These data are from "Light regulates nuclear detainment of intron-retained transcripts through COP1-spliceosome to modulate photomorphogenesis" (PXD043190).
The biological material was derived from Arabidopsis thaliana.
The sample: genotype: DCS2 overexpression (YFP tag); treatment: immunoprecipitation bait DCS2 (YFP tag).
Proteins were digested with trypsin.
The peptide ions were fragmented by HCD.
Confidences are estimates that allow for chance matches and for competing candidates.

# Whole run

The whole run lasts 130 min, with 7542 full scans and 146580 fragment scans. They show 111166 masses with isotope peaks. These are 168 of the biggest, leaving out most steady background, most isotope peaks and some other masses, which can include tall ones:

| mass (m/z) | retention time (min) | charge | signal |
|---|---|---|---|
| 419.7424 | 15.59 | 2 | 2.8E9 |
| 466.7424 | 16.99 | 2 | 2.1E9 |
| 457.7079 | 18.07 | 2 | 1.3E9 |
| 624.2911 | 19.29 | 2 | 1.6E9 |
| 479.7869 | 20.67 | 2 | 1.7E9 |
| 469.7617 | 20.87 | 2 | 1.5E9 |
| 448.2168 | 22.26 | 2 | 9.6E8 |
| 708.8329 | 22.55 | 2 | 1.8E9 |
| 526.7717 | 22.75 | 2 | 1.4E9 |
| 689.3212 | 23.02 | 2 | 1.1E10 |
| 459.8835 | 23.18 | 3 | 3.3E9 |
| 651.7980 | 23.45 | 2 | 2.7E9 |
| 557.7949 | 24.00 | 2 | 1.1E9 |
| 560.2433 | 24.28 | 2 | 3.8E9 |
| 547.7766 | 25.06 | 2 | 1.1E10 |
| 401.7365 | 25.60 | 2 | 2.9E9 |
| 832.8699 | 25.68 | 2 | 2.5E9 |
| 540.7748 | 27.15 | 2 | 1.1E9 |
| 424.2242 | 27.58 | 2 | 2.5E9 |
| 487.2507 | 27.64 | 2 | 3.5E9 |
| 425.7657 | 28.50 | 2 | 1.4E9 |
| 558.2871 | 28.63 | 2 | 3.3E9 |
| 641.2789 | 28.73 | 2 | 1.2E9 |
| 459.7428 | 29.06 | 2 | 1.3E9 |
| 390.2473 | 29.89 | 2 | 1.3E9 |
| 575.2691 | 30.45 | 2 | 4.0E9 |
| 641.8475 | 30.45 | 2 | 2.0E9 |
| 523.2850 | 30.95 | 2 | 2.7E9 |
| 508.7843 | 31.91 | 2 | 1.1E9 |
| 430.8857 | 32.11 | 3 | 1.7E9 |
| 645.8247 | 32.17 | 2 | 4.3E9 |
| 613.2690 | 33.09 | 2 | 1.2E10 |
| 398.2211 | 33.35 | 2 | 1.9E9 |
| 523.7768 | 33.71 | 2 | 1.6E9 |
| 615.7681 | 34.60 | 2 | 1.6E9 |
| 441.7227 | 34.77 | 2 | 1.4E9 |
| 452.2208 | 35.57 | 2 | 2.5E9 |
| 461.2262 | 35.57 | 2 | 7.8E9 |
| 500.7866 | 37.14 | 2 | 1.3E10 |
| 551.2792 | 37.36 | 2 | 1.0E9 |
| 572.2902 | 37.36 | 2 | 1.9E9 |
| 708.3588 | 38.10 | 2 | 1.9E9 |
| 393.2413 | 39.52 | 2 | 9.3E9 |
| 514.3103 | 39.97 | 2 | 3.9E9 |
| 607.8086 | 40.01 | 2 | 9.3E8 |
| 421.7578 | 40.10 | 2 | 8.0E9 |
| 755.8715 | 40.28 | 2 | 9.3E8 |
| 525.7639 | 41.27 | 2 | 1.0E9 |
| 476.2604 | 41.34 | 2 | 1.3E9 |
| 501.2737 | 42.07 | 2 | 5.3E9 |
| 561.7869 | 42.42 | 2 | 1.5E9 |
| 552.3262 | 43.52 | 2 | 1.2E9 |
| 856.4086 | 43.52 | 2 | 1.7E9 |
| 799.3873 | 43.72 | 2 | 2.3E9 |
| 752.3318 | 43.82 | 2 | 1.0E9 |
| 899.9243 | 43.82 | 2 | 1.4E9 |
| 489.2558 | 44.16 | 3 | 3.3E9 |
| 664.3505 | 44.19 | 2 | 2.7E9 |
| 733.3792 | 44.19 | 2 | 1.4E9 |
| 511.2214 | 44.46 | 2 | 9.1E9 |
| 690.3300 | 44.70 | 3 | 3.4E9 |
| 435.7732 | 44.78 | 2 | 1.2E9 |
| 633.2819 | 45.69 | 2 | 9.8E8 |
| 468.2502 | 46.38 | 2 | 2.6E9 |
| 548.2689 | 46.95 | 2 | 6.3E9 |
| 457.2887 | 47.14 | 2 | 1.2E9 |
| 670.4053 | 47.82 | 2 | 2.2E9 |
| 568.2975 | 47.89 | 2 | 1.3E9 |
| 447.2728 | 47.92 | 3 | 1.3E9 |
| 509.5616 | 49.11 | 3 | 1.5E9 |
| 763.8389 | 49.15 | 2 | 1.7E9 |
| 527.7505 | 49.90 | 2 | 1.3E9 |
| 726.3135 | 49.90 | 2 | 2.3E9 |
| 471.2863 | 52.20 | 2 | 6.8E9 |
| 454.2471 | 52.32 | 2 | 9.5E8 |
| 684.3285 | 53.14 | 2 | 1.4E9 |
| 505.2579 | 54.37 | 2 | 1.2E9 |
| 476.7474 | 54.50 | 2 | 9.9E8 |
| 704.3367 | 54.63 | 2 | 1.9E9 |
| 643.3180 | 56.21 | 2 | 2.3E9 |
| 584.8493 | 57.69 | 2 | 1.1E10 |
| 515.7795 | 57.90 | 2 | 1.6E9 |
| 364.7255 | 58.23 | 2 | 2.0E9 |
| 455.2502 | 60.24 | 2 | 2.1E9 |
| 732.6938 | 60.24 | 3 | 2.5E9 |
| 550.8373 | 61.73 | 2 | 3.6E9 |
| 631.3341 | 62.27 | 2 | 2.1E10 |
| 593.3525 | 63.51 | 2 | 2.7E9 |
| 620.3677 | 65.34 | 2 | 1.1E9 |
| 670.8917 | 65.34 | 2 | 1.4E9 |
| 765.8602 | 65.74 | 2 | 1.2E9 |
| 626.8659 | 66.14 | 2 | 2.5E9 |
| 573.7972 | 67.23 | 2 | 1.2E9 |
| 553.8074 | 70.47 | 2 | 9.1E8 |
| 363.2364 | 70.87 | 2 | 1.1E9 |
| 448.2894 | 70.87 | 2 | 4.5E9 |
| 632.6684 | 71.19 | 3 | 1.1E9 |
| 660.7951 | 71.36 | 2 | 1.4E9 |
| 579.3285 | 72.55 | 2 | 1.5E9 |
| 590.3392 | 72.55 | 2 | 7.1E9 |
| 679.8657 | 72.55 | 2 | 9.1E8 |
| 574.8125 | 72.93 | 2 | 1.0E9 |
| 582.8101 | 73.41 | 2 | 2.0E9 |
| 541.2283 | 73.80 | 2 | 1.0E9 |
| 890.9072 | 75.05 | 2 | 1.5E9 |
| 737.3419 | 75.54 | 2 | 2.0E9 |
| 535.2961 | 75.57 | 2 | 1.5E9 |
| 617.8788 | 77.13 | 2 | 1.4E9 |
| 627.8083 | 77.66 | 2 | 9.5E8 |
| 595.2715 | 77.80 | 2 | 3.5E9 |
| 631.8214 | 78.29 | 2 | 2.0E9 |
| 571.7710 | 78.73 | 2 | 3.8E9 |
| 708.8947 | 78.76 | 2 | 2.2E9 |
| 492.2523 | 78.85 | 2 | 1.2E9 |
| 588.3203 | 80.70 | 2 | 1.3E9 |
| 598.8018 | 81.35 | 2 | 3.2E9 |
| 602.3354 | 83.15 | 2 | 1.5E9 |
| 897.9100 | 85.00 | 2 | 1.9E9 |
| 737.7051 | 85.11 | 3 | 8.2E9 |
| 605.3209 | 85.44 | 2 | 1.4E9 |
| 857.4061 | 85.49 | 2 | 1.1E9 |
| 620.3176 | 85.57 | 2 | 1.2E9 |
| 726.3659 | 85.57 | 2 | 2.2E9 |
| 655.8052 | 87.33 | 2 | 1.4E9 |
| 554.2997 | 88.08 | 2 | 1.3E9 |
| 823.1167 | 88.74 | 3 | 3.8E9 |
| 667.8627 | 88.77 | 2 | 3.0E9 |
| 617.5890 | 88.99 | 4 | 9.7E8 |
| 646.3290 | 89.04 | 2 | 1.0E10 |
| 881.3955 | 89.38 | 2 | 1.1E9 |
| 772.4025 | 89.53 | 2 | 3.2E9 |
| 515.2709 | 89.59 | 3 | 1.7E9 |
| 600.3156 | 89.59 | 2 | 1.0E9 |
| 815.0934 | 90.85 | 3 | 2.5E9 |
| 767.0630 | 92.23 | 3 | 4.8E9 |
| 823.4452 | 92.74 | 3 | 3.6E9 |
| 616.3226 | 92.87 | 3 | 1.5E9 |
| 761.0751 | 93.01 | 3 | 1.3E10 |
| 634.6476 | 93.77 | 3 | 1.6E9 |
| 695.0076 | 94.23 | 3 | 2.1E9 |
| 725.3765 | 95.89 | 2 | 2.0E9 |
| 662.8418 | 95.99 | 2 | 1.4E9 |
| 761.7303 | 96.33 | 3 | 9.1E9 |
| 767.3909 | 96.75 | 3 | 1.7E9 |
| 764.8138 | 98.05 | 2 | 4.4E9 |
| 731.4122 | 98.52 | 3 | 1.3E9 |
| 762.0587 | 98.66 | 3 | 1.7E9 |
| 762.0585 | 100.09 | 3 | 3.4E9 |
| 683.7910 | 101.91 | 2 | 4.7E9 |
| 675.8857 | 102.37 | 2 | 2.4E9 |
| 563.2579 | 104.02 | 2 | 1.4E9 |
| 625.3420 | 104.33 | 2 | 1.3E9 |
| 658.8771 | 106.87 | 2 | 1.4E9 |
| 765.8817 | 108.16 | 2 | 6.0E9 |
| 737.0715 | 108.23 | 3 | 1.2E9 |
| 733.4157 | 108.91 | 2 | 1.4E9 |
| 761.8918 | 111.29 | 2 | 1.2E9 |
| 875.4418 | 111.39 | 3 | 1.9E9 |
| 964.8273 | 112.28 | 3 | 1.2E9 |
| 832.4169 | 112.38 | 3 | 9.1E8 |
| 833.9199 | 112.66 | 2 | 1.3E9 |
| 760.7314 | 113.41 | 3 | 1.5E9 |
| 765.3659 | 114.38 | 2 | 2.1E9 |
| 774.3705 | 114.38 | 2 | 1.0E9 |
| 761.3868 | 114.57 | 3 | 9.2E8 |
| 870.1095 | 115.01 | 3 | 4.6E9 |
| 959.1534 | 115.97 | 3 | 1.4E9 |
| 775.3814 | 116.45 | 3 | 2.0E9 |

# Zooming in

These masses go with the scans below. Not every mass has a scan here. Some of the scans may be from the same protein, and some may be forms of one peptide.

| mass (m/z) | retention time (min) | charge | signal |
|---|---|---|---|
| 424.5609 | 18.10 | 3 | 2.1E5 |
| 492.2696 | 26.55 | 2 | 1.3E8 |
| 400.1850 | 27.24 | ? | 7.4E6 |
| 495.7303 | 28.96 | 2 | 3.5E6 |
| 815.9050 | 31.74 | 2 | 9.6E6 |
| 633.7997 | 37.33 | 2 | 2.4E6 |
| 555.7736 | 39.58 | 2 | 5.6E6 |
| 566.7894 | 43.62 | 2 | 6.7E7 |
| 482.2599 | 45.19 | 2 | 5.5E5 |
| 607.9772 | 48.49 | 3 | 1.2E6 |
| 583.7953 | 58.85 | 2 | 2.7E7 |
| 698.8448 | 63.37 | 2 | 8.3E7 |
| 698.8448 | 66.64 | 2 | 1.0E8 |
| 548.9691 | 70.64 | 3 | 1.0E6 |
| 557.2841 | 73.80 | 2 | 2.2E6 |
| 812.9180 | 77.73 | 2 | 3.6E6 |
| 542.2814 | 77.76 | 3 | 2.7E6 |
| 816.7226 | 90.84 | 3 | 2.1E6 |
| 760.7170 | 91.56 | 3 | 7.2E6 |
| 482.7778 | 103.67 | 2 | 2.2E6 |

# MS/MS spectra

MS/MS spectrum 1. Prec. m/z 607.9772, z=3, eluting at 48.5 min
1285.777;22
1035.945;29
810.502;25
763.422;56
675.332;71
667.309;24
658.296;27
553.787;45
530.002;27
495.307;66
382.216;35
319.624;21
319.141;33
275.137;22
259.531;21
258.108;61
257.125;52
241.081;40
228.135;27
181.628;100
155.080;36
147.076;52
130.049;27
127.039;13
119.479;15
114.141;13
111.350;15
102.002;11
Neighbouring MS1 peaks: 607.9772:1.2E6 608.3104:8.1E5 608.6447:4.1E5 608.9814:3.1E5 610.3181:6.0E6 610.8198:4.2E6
Sequences that fit: {"RPQLPGNASNANEVVQQ": 0.90}
Source protein: DEAD-box ATP-dependent RNA helicase 12 (RH12, Q9M2E0)
Labelled peaks:
| m/z | ion |
|---|---|
| 675.33 | b13^2 |
| 495.31 | b4 |
| 258.11 | y2-NH3 |
| 763.42 | b7 |
| 147.08 | y1 |
| 257.13 | y2-H2O |
| 553.79 | b11^2 |
| 155.08 | PG internal |
| 382.22 | b3 |
| 228.14 | VQ internal |
| 130.05 | y1-NH3 |
| 275.14 | y2 |

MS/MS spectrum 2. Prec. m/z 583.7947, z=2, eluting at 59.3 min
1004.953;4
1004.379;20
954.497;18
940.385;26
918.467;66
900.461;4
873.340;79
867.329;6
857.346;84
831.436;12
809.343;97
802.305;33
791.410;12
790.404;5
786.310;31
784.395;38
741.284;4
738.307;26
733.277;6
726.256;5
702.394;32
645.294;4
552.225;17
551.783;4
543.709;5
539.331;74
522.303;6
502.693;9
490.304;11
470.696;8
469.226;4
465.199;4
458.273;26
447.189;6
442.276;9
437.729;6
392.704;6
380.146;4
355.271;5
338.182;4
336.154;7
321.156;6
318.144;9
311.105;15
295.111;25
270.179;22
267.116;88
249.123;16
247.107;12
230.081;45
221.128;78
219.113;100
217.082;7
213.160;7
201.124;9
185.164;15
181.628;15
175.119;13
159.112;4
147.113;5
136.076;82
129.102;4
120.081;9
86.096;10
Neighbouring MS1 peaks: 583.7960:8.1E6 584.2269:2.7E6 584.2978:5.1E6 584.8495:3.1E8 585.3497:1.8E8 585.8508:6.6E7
Sequences that fit: {"TFSEYPPLGR": 0.99}
Source protein: Elongation factor 1-alpha 1 (A1, P0DH99)
Labelled peaks:
| m/z | ion |
|---|---|
| 136.08 | imm. Y |
| 221.13 | a2 |
| 539.33 | y5 |
| 918.47 | y8 |
| 702.39 | y6 |
| 249.12 | b2 |
| 175.12 | y1 |
| 831.44 | y7 |
| 86.10 | imm. L/I |
| 442.28 | y4 |
| 120.08 | imm. F |
| 318.14 | b3-H2O |
| 336.15 | b3 |
| 447.19 | b4-H2O |
| 522.30 | y5-NH3 |
| 380.15 | SEY internal |
| 465.20 | b4 |
| 900.46 | y8-H2O |

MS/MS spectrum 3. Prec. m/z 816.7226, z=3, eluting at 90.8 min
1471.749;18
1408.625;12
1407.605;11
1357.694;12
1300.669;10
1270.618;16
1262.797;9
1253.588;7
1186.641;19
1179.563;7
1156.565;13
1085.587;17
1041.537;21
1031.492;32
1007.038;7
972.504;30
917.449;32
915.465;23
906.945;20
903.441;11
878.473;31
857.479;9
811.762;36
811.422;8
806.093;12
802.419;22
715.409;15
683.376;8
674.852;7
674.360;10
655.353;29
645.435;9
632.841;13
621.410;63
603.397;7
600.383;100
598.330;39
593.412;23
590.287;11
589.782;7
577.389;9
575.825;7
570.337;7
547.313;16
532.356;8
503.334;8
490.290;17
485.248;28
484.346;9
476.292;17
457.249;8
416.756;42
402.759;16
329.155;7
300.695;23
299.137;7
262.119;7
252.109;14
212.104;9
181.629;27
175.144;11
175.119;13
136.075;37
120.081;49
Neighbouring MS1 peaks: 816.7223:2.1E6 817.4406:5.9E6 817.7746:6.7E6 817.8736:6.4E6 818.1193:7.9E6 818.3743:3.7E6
Sequences that fit: {"RGDGVLGFDNFNDYYDPSLKR": 0.99}
Source protein: UDP-glucuronate 4-epimerase 6 (GAE6, Q9LIS3)
Labelled peaks:
| m/z | ion |
|---|---|
| 600.38 | y5 |
| 120.08 | imm. F |
| 598.33 | b6 |
| 136.08 | imm. Y |
| 917.45 | b9 |
| 1031.49 | b10 |
| 878.47 | y7 |
| 655.35 | b7 |
| 485.25 | b5 |
| 300.70 | y5^2 |
| 802.42 | b8 |
| 1041.54 | y8 |
| 1270.62 | y10 |
| 715.41 | y6 |
| 175.12 | y1 |
| 1156.57 | y9 |
| 457.25 | a5 |
| 503.33 | y4 |
| 262.12 | NF internal |
| 589.78 | b11^2 |
| 1253.59 | y10-NH3 |
| 329.16 | b3 |
| 570.34 | a6 |

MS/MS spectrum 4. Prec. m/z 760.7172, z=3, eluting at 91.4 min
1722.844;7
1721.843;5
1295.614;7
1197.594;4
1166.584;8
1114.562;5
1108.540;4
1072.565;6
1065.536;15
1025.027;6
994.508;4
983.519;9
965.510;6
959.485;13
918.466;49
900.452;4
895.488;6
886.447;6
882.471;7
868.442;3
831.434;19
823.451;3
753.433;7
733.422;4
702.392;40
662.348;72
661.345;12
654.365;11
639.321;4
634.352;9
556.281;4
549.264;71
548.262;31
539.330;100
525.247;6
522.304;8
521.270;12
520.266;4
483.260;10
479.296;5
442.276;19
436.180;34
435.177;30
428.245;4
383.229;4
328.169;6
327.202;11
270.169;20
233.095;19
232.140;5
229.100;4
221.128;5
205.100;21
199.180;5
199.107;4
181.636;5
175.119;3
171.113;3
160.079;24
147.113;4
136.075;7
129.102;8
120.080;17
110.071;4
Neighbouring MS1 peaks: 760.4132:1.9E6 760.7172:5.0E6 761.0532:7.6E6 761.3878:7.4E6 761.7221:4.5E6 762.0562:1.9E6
Against scan 2, this peptide measures about 1113.55 Da heavier. Recurring here: that scan's y1, y4, y5, y6, y7 and y8.
Sequences that fit: {"MTPTKPMVVETFSEYPPLGR": 0.99}
Source protein: Elongation factor 1-alpha 1 (A1, P0DH99)
Labelled peaks:
| m/z | ion |
|---|---|
| 539.33 | y5 |
| 918.47 | y8 |
| 702.39 | y6 |
| 205.10 | a2 |
| 270.17 | y5^2 |
| 233.10 | b2 |
| 831.43 | y7 |
| 442.28 | y4 |
| 120.08 | imm. F |
| 1065.54 | y9 |
| 654.37 | PTKPMV internal |
| 327.20 | PTK internal |
| 522.30 | y5-NH3 |
| 1166.58 | y10 |
| 136.08 | imm. Y |
| 1295.61 | y11 |
| 1722.84 | y15 isotope |
| 328.17 | PMV internal |
| 886.45 | b8 |
| 1114.56 | b10 |
| 232.14 | y2 |
| 1721.84 | y15 |
| 1197.59 | b11-H2O |
| 199.11 | TP internal |
| 900.45 | y8-H2O |
| 229.10 | PM internal |
| 556.28 | PMVVE internal |
| 639.32 | b6-NH3 |
| 868.44 | b8-H2O |
| 171.11 | LG internal |
| 175.12 | y1 |

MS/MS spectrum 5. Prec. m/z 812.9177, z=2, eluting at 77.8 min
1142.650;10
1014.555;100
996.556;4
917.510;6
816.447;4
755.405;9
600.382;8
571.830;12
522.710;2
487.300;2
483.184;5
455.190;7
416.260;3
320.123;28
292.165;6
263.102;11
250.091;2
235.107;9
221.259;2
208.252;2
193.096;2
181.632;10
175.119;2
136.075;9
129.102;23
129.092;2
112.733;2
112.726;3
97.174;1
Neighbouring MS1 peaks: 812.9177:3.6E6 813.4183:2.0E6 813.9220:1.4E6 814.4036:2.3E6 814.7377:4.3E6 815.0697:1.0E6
Sequences that fit: {"DFGYKPTTDLAAGLR": 0.99}
Source protein: UDP-glucuronate 4-epimerase 6 (GAE6, Q9LIS3)
Labelled peaks:
| m/z | ion |
|---|---|
| 1014.56 | y10 |
| 320.12 | b3 |
| 571.83 | y11^2 |
| 263.10 | b2 |
| 1142.65 | y11 |
| 755.41 | y14^2 |
| 136.08 | imm. Y |
| 235.11 | a2 |
| 600.38 | y6 |
| 455.19 | a4 |
| 292.17 | YK internal |
| 917.51 | y9 |
| 483.18 | b4 |
| 816.45 | y8 |
| 416.26 | y4 |
| 175.12 | y1 |
| 487.30 | y5 |

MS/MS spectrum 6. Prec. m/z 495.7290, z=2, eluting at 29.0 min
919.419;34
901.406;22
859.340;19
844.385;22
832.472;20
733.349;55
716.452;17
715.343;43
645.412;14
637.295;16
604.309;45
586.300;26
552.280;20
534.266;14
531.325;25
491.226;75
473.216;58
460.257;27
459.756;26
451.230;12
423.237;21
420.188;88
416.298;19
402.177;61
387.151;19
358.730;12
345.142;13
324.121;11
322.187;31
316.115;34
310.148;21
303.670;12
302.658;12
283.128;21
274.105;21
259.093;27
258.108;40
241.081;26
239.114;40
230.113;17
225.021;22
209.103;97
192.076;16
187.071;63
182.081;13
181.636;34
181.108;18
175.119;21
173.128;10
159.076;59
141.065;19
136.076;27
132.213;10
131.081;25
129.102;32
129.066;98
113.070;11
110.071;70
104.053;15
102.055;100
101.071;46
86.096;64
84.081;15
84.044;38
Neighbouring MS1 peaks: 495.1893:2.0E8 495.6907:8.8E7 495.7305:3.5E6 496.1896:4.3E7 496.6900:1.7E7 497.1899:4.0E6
Sequences that fit: {"AGEEIAHTY": 0.99}
Source protein: UDP-glucuronate 4-epimerase 6 (GAE6, Q9LIS3) (or a close relative)
Labelled peaks:
| m/z | ion |
|---|---|
| 102.06 | imm. E |
| 129.07 | b2 |
| 209.10 | AH internal |
| 420.19 | y3 |
| 491.23 | y4 |
| 110.07 | imm. H |
| 86.10 | imm. L/I |
| 187.07 | GE internal |
| 402.18 | y3-H2O |
| 159.08 | GE-CO internal |
| 473.22 | y4-H2O |
| 733.35 | y6 |
| 101.07 | a2 |
| 604.31 | y5 |
| 715.34 | y6-H2O |
| 258.11 | b3 |
| 239.11 | HT internal |
| 84.04 | imm. E-H2O |
| 919.42 | y8 |
| 316.12 | GEE internal |
| 322.19 | IAH internal |
| 136.08 | imm. Y |
| 259.09 | EE internal |
| 241.08 | EE-H2O internal |
| 586.30 | y5-H2O |
| 901.41 | y8-H2O |
| 844.39 | y7-H2O |
| 310.15 | AHT internal |
| 283.13 | y2 |
| 423.24 | IAHT internal |
| 387.15 | b4 |
| 181.11 | AH-CO internal |
| 230.11 | a3 |
| 182.08 | y1 |
| 451.23 | EIAH internal |
| 302.66 | y5^2 |

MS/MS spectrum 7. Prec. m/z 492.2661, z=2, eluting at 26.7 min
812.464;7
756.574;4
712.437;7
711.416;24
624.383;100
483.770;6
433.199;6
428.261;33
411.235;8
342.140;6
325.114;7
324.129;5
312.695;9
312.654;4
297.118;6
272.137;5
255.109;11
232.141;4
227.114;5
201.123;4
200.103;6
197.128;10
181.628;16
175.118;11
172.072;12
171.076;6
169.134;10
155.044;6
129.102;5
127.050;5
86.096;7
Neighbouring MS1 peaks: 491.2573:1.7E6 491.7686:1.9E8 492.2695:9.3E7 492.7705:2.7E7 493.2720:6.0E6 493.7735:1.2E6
Sequences that fit: {"GNTSPVPVGR": 0.99}
Source protein: UDP-glucuronate 4-epimerase 6 (GAE6, Q9LIS3)
Labelled peaks:
| m/z | ion |
|---|---|
| 624.38 | y6 |
| 428.26 | y4 |
| 711.42 | y7 |
| 172.07 | b2 |
| 175.12 | y1 |
| 255.11 | b3-H2O |
| 169.13 | PV-CO internal |
| 197.13 | PV internal |
| 312.70 | y6^2 |
| 411.24 | y4-NH3 |
| 812.46 | y8 |
| 155.04 | b2-NH3 |
| 342.14 | b4-H2O |
| 232.14 | y2 |

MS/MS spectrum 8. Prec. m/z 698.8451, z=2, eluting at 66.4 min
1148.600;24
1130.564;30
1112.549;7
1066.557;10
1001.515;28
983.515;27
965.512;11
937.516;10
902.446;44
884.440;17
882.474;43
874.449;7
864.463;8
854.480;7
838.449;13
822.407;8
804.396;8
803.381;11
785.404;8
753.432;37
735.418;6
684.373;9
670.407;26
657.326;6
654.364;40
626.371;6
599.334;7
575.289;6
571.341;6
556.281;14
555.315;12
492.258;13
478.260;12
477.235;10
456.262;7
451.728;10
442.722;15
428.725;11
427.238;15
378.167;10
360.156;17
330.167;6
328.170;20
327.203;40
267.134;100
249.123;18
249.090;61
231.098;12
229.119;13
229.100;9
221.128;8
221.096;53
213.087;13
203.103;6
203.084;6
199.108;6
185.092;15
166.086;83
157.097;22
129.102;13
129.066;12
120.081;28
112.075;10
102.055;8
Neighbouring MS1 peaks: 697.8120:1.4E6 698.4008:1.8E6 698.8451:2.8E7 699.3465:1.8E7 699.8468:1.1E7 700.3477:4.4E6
Sequences that fit: {"M[+15.9949]TPTKPMVVETF": 0.99}
Source protein: Elongation factor 1-alpha 1 (A1, P0DH99)
Labelled peaks:
| m/z | ion |
|---|---|
| 267.13 | y2 |
| 166.09 | y1 |
| 249.09 | b2 |
| 221.10 | a2 |
| 902.45 | b8 |
| 654.36 | PTKPMV internal |
| 327.20 | PTK internal |
| 1130.56 | b10 |
| 1001.52 | b9 |
| 120.08 | imm. F |
| 983.52 | b9-H2O |
| 1148.60 | y10 |
| 328.17 | PMV internal |
| 249.12 | y2-H2O |
| 884.44 | b8-H2O |
| 442.72 | b8-H2O^2 |
| 427.24 | PMVV internal |
| 185.09 | b2-CH4SO |
| 556.28 | PMVVE internal |
| 213.09 | ET-H2O internal |
| 229.12 | VE internal |
| 492.26 | b9-H2O^2 |
| 838.45 | b8-CH4SO |
| 231.10 | ET internal |
| 803.38 | b7 |
| 937.52 | b9-CH4SO |
| 1066.56 | b10-CH4SO |
| 378.17 | y3-H2O |
| 451.73 | b8^2 |
| 477.24 | y4-H2O |
| 229.10 | PM internal |
| 822.41 | y7 |
| 102.06 | imm. E |
| 804.40 | y7-H2O |
| 874.45 | a8 |
| 456.26 | KPMV internal |
| 1112.55 | b10-H2O |
| 203.10 | ET-CO internal |
| 199.11 | TP internal |
| 657.33 | PMVVET internal |
| 330.17 | VET internal |
| 575.29 | b5 |

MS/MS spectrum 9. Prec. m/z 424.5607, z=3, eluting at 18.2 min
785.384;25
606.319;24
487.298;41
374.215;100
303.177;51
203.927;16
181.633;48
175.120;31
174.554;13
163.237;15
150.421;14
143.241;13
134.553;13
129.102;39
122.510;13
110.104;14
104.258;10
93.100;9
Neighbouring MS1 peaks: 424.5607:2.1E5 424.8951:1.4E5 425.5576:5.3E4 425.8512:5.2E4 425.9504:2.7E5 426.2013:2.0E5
Sequences that fit: {"LKEQNGDIAGAR": 0.90}
Source protein: Pre-mRNA-processing factor 39-1 (PRP39-1, Q93ZR3)
Labelled peaks:
| m/z | ion |
|---|---|
| 374.22 | y4 |
| 303.18 | y3 |
| 487.30 | y5 |
| 175.12 | y1 |
| 785.38 | b7 |

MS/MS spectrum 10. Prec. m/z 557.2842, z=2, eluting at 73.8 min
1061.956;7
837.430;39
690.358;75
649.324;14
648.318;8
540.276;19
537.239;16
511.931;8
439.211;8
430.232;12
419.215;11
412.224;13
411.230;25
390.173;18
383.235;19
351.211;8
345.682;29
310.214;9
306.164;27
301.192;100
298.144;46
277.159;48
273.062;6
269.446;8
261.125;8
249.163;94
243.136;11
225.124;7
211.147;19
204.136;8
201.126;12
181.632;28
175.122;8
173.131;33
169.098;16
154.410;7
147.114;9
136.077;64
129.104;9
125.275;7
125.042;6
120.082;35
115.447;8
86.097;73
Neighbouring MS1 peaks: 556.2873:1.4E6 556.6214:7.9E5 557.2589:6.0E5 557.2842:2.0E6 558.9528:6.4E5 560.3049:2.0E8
Sequences that fit: {"LYFPYEPGK": 0.99}
Source protein: Vesicle-associated protein 4-1 (PVA41, Q1ECE0) (or a close relative)
Labelled peaks:
| m/z | ion |
|---|---|
| 301.19 | y3 |
| 249.16 | a2 |
| 690.36 | y6 |
| 86.10 | imm. L/I |
| 136.08 | imm. Y |
| 277.16 | b2 |
| 837.43 | y7 |
| 120.08 | imm. F |
| 345.68 | y6^2 |
| 390.17 | PYE internal |
| 537.24 | FPYE internal |
| 412.22 | y4-H2O |
| 430.23 | y4 |
| 419.22 | y7^2 |
| 129.10 | y1-H2O |
| 147.11 | y1 |
| 261.13 | PY internal |
| 204.14 | y2 |

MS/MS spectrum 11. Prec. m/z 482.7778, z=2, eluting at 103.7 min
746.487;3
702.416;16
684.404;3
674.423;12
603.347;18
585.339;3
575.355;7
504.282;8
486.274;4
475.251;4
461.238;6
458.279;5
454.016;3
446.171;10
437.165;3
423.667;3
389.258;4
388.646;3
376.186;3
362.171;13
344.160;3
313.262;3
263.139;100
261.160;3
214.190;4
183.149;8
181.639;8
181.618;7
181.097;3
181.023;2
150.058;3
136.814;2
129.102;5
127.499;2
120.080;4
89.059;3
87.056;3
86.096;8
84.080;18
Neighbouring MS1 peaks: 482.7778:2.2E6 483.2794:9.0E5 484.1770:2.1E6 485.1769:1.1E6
Sequences that fit: {"KLFDVVPF": 0.95}
Source protein: UDP-glucuronate 4-epimerase 6 (GAE6, Q9LIS3)
Labelled peaks:
| m/z | ion |
|---|---|
| 263.14 | y2 |
| 603.35 | b5 |
| 84.08 | imm. K-NH3 |
| 702.42 | b6 |
| 362.17 | FDV internal |
| 674.42 | a6 |
| 86.10 | imm. L/I |
| 504.28 | b4 |
| 575.36 | a5 |
| 461.24 | FDVV internal |
| 475.25 | LFDV internal |
| 389.26 | b3 |
| 486.27 | b4-H2O |
| 120.08 | imm. F |
| 214.19 | a2 |
| 684.40 | b6-H2O |
| 585.34 | b5-H2O |
| 376.19 | LFD internal |
| 261.16 | LF internal |

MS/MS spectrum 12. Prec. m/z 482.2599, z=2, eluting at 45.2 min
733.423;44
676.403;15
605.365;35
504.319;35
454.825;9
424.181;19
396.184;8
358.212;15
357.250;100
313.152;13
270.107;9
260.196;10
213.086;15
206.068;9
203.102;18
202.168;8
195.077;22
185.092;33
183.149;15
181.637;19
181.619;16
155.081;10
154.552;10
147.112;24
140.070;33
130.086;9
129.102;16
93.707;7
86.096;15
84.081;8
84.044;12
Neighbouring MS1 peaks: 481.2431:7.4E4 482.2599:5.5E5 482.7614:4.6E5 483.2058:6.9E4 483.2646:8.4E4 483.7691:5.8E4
Sequences that fit: {"ETGATFPLK": 0.99}
Source protein: Protein SHOOT GRAVITROPISM 6 (SGR6, F4IP13)
Labelled peaks:
| m/z | ion |
|---|---|
| 357.25 | y3 |
| 733.42 | y7 |
| 504.32 | y4 |
| 605.37 | y5 |
| 147.11 | y1 |
| 203.10 | a2 |
| 129.10 | y1-H2O |
| 676.40 | y6 |
| 358.21 | y7-H2O^2 |
| 86.10 | imm. L/I |
| 213.09 | b2-H2O |
| 84.04 | imm. E-H2O |
| 260.20 | y2 |
| 130.09 | y1-NH3 |
| 270.11 | b3-H2O |
| 84.08 | imm. K-NH3 |

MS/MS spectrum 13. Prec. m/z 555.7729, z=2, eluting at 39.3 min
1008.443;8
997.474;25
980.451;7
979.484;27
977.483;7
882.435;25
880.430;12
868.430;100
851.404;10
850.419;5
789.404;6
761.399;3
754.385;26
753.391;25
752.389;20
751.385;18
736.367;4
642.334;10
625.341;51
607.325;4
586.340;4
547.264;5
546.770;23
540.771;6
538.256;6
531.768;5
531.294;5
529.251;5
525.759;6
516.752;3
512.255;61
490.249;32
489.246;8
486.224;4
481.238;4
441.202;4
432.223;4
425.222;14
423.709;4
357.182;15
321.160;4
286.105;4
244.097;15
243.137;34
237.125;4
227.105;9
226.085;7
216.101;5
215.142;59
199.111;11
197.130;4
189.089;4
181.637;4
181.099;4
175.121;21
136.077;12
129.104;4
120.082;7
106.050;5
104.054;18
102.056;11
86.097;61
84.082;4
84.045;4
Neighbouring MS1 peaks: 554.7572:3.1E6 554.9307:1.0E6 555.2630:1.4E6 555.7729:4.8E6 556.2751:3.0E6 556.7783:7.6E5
Sequences that fit: {"LENELSSYR": 0.99}
Source protein: COP9 signalosome complex subunit 1 (CSN1, P45432)
Labelled peaks:
| m/z | ion |
|---|---|
| 868.43 | y7 |
| 86.10 | imm. L/I |
| 512.26 | y4 |
| 215.14 | a2 |
| 625.34 | y5 |
| 243.14 | b2 |
| 754.39 | y6 |
| 997.47 | y8 |
| 175.12 | y1 |
| 244.10 | EN internal |
| 357.18 | b3 |
| 425.22 | y3 |
| 136.08 | imm. Y |
| 102.06 | imm. E |
| 851.40 | y7-NH3 |
| 226.09 | EN-H2O internal |
| 980.45 | y8-NH3 |
| 216.10 | EN-CO internal |
| 850.42 | y7-H2O |
| 486.22 | b4 |
| 84.05 | imm. E-H2O |
| 736.37 | y6-H2O |
| 607.33 | y5-H2O |
| 321.16 | y2-NH3 |

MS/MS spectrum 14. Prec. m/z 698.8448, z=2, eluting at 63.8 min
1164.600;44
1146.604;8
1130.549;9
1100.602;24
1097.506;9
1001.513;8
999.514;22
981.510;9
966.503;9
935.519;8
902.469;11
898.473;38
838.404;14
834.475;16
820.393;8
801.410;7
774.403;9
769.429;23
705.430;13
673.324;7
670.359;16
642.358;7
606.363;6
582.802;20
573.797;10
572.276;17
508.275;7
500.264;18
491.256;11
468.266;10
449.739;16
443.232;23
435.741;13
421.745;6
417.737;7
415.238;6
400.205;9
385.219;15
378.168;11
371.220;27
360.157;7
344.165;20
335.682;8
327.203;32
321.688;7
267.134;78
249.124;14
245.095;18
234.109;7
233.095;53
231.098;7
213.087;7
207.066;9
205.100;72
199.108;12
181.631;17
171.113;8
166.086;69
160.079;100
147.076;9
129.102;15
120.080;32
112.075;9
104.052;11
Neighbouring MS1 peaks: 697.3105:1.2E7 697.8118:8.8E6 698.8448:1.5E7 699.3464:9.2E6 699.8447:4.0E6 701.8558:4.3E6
Same precursor as scan 8, but 3 min earlier. A modification may sit on another residue here, which would move the fragments between the two sites. Recurring here: that scan's b9, b10, y1 and y2.
Sequences that fit: {"MTPTKPM[+15.9949]VVETF": 0.99}
Source protein: Elongation factor 1-alpha 1 (A1, P0DH99)
Labelled peaks:
| m/z | ion |
|---|---|
| 267.13 | y2 |
| 205.10 | a2 |
| 166.09 | y1 |
| 233.10 | b2 |
| 1164.60 | y10 |
| 327.20 | PTK internal |
| 120.08 | imm. F |
| 1100.60 | y10-CH4SO |
| 443.23 | PM[+15.9949]VV internal |
| 344.17 | PM[+15.9949]V internal |
| 582.80 | y10^2 |
| 572.28 | PM[+15.9949]VVE internal |
| 670.36 | PTKPM[+15.9949]V internal |
| 838.40 | y7 |
| 249.12 | y2-H2O |
| 104.05 | imm. M |
| 378.17 | y3-H2O |
| 573.80 | y10-H2O^2 |
| 774.40 | y7-CH4SO |
| 966.50 | y8 |
| 1130.55 | b10 |
| 1146.60 | y10-H2O |
| 820.39 | y7-H2O |
| 1001.51 | b9 |
| 673.32 | PM[+15.9949]VVET internal |

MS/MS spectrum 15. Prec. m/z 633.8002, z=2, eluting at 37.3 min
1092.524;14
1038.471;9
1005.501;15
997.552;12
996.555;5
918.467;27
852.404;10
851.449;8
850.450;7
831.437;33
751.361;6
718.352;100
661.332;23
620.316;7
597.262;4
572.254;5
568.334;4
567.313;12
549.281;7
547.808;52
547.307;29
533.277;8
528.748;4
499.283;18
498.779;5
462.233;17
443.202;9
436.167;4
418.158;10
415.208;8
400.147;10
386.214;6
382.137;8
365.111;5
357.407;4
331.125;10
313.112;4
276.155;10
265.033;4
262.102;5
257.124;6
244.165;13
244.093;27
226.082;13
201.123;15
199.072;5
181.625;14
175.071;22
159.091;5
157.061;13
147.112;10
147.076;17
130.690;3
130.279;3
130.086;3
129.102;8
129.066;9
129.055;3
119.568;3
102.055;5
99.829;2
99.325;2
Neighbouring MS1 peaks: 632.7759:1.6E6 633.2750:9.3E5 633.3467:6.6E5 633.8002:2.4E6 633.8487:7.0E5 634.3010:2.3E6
Sequences that fit: {"SSSSSIGGAAWEK": 0.99}
Source protein: UDP-glucuronate 4-epimerase 6 (GAE6, Q9LIS3)
Labelled peaks:
| m/z | ion |
|---|---|
| 718.35 | y7 |
| 831.44 | y8 |
| 918.47 | y9 |
| 244.09 | b3-H2O |
| 661.33 | y6 |
| 175.07 | b2 |
| 147.08 | a2 |
| 462.23 | y3 |
| 201.12 | SI internal |
| 1005.50 | y10 |
| 1092.52 | y11 |
| 157.06 | b2-H2O |
| 331.13 | b4-H2O |
| 276.16 | y2 |
| 418.16 | b5-H2O |
| 147.11 | y1 |
| 129.07 | GA internal |
| 533.28 | y4 |
| 129.10 | y1-H2O |
| 257.12 | GGAA internal |
| 159.09 | imm. W |
| 102.06 | imm. E |
| 262.10 | b3 |
| 436.17 | b5 |
| 130.09 | y1-NH3 |

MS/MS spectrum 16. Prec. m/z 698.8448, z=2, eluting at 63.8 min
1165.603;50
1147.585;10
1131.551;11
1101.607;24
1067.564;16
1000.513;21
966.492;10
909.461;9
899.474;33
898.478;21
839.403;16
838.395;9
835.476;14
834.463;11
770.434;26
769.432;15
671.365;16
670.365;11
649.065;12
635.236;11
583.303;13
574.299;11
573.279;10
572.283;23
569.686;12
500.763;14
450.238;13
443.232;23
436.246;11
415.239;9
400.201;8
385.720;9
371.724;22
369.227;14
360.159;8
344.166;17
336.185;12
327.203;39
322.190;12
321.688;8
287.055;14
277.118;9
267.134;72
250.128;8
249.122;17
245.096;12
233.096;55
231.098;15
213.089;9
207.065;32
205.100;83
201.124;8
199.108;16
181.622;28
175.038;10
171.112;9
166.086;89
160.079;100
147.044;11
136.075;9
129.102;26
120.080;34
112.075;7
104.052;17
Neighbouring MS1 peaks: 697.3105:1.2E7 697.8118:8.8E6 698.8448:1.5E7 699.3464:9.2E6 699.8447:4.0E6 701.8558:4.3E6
The same precursor as scan 14 and at about the same time. Shared peaks include that scan's b2, y1, y2, y7 and y8.
Sequences that fit: {"MTPTKPM[+15.9949]VVETF": 0.99}
Source protein: Elongation factor 1-alpha 1 (A1, P0DH99)
Labelled peaks:
| m/z | ion |
|---|---|
| 166.09 | y1 |
| 205.10 | a2 |
| 267.13 | y2 |
| 233.10 | b2 |
| 327.20 | PTK internal |
| 120.08 | imm. F |
| 443.23 | PM[+15.9949]VV internal |
| 104.05 | imm. M |
| 249.12 | y2-H2O |
| 344.17 | PM[+15.9949]V internal |
| 574.30 | y10-NH3^2 |
| 966.49 | y8 |
| 1147.59 | y10-NH3 |
| 838.40 | y7 |

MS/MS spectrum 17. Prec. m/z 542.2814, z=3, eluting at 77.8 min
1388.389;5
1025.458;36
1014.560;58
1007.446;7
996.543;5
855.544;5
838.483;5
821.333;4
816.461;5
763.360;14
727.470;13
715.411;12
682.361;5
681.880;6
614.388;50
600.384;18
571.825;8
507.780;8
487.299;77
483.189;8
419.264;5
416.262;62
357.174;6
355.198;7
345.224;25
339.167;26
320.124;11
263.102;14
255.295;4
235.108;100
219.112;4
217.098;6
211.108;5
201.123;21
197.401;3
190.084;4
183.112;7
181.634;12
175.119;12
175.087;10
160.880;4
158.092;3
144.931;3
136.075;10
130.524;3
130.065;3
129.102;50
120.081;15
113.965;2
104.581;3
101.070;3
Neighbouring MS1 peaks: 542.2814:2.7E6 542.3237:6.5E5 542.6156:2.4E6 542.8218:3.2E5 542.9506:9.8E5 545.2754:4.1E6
Same neutral mass as scan 5, in a different charge state and at about the same time. Shared peaks include that scan's b4, y1, y4, y5, y6, y8, y10 and y11^2.
Sequences that fit: {"DFGYKPTTDLAAGLR": 0.99}
Source protein: UDP-glucuronate 4-epimerase 6 (GAE6, Q9LIS3)
Labelled peaks:
| m/z | ion |
|---|---|
| 235.11 | a2 |
| 487.30 | y5 |
| 416.26 | y4 |
| 1014.56 | y10 |
| 1025.46 | b9 |
| 345.22 | y3 |
| 600.38 | y6 |
| 120.08 | imm. F |
| 263.10 | b2 |
| 175.12 | y1 |
| 715.41 | y7 |
| 320.12 | b3 |
| 136.08 | imm. Y |
| 571.83 | y11^2 |
| 507.78 | y10^2 |
| 483.19 | b4 |
| 1007.45 | b9-H2O |
| 681.88 | y13^2 |
| 816.46 | y8 |
| 996.54 | y10-H2O |
| 158.09 | y1-NH3 |

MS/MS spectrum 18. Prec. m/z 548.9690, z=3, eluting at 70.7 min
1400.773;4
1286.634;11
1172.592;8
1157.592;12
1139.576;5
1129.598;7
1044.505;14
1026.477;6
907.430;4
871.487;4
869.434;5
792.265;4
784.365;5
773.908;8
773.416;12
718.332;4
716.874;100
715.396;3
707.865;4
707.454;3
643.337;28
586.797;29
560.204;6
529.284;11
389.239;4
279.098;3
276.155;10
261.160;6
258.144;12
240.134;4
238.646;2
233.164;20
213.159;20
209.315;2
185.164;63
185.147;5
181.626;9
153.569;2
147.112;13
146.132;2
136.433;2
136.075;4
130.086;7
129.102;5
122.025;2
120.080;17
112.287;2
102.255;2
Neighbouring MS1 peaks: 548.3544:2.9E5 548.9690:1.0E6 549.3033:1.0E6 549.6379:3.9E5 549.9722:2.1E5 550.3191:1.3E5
Sequences that fit: {"VIFIDADRPSAALEK": 0.99}
Source protein: Vesicle-associated protein 4-1 (PVA41, Q1ECE0)
Labelled peaks:
| m/z | ion |
|---|---|
| 716.87 | y13^2 |
| 185.16 | a2 |
| 586.80 | y11^2 |
| 643.34 | y12^2 |
| 213.16 | b2 |
| 233.16 | IF-CO internal |
| 120.08 | imm. F |
| 147.11 | y1 |
| 258.14 | y2-H2O |
| 773.42 | y14^2 |
| 529.28 | y10^2 |
| 276.16 | y2 |
| 1172.59 | y11 |
| 130.09 | y1-NH3 |
| 261.16 | IF internal |
| 129.10 | y1-H2O |
| 389.24 | y3 |
| 707.87 | y13-H2O^2 |
| 871.49 | y8 |
| 715.40 | y7 |

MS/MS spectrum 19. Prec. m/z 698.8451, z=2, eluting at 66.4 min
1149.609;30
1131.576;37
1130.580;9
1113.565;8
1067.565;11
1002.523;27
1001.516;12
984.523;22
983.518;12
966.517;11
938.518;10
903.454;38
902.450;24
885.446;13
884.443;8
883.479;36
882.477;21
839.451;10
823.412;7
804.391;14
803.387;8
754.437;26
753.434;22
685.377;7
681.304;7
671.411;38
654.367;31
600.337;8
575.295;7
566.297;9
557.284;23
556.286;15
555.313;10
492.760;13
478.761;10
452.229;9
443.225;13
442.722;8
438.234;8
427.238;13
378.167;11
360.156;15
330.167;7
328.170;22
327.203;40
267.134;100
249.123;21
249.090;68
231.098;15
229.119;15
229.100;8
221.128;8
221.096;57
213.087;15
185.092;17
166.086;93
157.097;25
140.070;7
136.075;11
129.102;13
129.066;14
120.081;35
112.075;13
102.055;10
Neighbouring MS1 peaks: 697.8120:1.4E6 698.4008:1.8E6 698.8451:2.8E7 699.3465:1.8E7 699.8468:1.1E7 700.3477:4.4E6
The same precursor as scan 8 and at about the same time. Shared peaks include scan 8's b2, b5, b7, b8, b9, y1 and y2.
Sequences that fit: {"M[+15.9949]TPTKPMVVETF": 0.99}
Source protein: Elongation factor 1-alpha 1 (A1, P0DH99)
Labelled peaks:
| m/z | ion |
|---|---|
| 267.13 | y2 |
| 166.09 | y1 |
| 249.09 | b2 |
| 221.10 | a2 |
| 327.20 | PTK internal |
| 1131.58 | y10-NH3 |
| 120.08 | imm. F |
| 654.37 | PTKPMV internal |
| 902.45 | b8 |
| 557.28 | b5-H2O |
| 328.17 | PMV internal |
| 249.12 | y2-H2O |
| 185.09 | b2-CH4SO |
| 231.10 | ET internal |
| 213.09 | ET-H2O internal |
| 229.12 | VE internal |
| 804.39 | y7-H2O |
| 427.24 | PMVV internal |
| 983.52 | b9-H2O |
| 1001.52 | b9 |
| 378.17 | y3-H2O |
| 102.06 | imm. E |
| 566.30 | y10-NH3^2 |
| 803.39 | b7 |
| 229.10 | PM internal |
| 442.72 | b8-H2O^2 |
| 884.44 | b8-H2O |
| 330.17 | VET internal |
| 575.30 | b5 |

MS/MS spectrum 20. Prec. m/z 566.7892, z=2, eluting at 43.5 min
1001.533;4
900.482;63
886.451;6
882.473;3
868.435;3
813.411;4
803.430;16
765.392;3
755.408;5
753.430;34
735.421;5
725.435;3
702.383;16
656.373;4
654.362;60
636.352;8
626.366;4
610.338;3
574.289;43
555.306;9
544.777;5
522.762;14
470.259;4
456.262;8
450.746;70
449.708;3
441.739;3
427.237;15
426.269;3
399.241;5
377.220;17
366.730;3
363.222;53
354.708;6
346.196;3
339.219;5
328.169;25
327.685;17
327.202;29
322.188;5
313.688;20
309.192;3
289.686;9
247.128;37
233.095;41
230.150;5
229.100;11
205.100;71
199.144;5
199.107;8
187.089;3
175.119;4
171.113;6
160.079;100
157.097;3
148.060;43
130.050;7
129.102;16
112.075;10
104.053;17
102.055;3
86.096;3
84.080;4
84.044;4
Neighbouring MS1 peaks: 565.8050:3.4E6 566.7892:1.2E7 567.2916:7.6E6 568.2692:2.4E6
Relative to scan 4, this peptide measures about 1147.57 Da lighter. The peaks in common include scan 4's b2 and b8. Shifted by that mass: that scan's y15 to 574.29 (y5 here).
Sequences that fit: {"MTPTKPMVVE": 0.99}
Source protein: Elongation factor 1-alpha 1 (A1, P0DH99)
Labelled peaks:
| m/z | ion |
|---|---|
| 205.10 | a2 |
| 450.75 | y8^2 |
| 900.48 | y8 |
| 654.36 | PTKPMV internal |
| 574.29 | y5 |
| 148.06 | y1 |
| 233.10 | b2 |
| 247.13 | y2 |
| 327.20 | PTK internal |
| 328.17 | PMV internal |
| 104.05 | imm. M |
| 803.43 | y7 |
| 702.38 | y6 |
| 427.24 | PMVV internal |
| 229.10 | PM internal |
| 199.11 | TP internal |
| 456.26 | KPMV internal |
| 130.05 | y1-H2O |
| 886.45 | b8 |
| 171.11 | TP-CO internal |
| 199.14 | VV internal |
| 230.15 | TK internal |
| 84.08 | imm. K-NH3 |
| 84.04 | imm. E-H2O |
| 1001.53 | y9 |
| 102.06 | imm. E |
| 868.44 | b8-H2O |
| 882.47 | y8-H2O |
| 309.19 | PTK-H2O internal |
| 441.74 | y8-H2O^2 |
| 346.20 | y3 |

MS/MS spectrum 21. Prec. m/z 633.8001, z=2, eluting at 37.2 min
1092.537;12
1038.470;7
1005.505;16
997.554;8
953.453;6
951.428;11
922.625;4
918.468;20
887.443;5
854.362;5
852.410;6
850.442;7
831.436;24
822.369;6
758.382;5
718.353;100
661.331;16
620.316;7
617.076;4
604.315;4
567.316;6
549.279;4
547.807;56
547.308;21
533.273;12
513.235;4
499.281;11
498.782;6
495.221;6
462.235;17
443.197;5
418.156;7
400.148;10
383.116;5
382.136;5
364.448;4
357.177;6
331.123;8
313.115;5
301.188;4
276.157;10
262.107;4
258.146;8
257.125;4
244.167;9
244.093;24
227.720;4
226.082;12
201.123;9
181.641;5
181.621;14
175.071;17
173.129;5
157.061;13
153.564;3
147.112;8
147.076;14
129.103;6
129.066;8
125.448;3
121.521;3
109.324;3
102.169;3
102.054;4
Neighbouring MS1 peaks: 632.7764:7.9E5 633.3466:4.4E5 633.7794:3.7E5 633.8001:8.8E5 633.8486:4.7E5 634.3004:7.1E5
Same precursor as scan 15 and at about the same time. Shared peaks include that scan's y3, y4, y6, y7, y8, y9, y10 and y11.
Sequences that fit: {"SSSSSIGGAAWEK": 0.99}
Source protein: UDP-glucuronate 4-epimerase 6 (GAE6, Q9LIS3)
Labelled peaks:
| m/z | ion |
|---|---|
| 718.35 | y7 |
| 831.44 | y8 |
| 244.09 | b3-H2O |
| 918.47 | y9 |
| 462.24 | y3 |
| 175.07 | b2 |
| 1005.51 | y10 |
| 661.33 | y6 |
| 147.08 | a2 |
| 157.06 | b2-H2O |
| 1092.54 | y11 |
| 533.27 | y4 |
| 276.16 | y2 |
| 201.12 | SI internal |
| 258.15 | y2-H2O |
| 129.07 | GA internal |
| 147.11 | y1 |
| 331.12 | b4-H2O |
| 418.16 | b5-H2O |
| 129.10 | y1-H2O |
| 173.13 | SI-CO internal |
| 257.13 | GGAA internal |
| 604.32 | y5 |
| 102.05 | imm. E |
| 262.11 | b3 |

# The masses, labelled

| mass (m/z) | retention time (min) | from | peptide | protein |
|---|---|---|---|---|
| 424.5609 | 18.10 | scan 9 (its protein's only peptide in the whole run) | LKEQNGDIAGAR | PRP39-1 (rests on one peptide) |
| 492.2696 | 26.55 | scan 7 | GNTSPVPVGR | GAE6 |
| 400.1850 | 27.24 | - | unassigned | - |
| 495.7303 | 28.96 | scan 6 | AGEEIAHTY | GAE6 (or a close relative) |
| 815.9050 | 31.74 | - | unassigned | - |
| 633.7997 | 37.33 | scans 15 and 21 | SSSSSIGGAAWEK | GAE6 |
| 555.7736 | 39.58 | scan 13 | LENELSSYR | CSN1 |
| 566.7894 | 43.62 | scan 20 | MTPTKPMVVE | A1 |
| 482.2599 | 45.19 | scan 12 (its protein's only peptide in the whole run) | ETGATFPLK | SGR6 (rests on one peptide) |
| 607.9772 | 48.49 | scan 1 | RPQLPGNASNANEVVQQ | RH12 |
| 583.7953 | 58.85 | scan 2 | TFSEYPPLGR | A1 |
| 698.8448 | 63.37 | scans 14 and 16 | MTPTKPM[+15.9949]VVETF | A1 |
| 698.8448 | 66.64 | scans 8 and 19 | M[+15.9949]TPTKPMVVETF | A1 |
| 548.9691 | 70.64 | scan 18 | VIFIDADRPSAALEK | PVA41 |
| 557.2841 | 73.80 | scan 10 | LYFPYEPGK | PVA41 (or a close relative) |
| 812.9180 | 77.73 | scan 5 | DFGYKPTTDLAAGLR | GAE6 |
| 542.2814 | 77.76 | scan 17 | DFGYKPTTDLAAGLR | GAE6 |
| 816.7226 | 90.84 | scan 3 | RGDGVLGFDNFNDYYDPSLKR | GAE6 |
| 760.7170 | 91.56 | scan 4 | MTPTKPMVVETFSEYPPLGR | A1 |
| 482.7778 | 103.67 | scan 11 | KLFDVVPF | GAE6 |

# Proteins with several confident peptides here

- Scans 2, 4, 8, 14, 16, 19 and 20: 4 peptides of Elongation factor 1-alpha 1 (A1, P0DH99). These scans cover residues 392-411 of its 449 residues.
- Scans 3, 5, 6, 7, 11, 15, 17 and 21: 6 peptides of UDP-glucuronate 4-epimerase 6 (GAE6, Q9LIS3). These scans cover residues 86-98, 134-154, 180-187, 269-277, 371-380 and 419-433 of its 460 residues. 1 of the peptides could also come from a close relative.
- Scans 10 and 18: 2 peptides of Vesicle-associated protein 4-1 (PVA41, Q1ECE0). These scans cover residues 85-93 and 196-210 of its 266 residues. 1 of the peptides could also come from a close relative.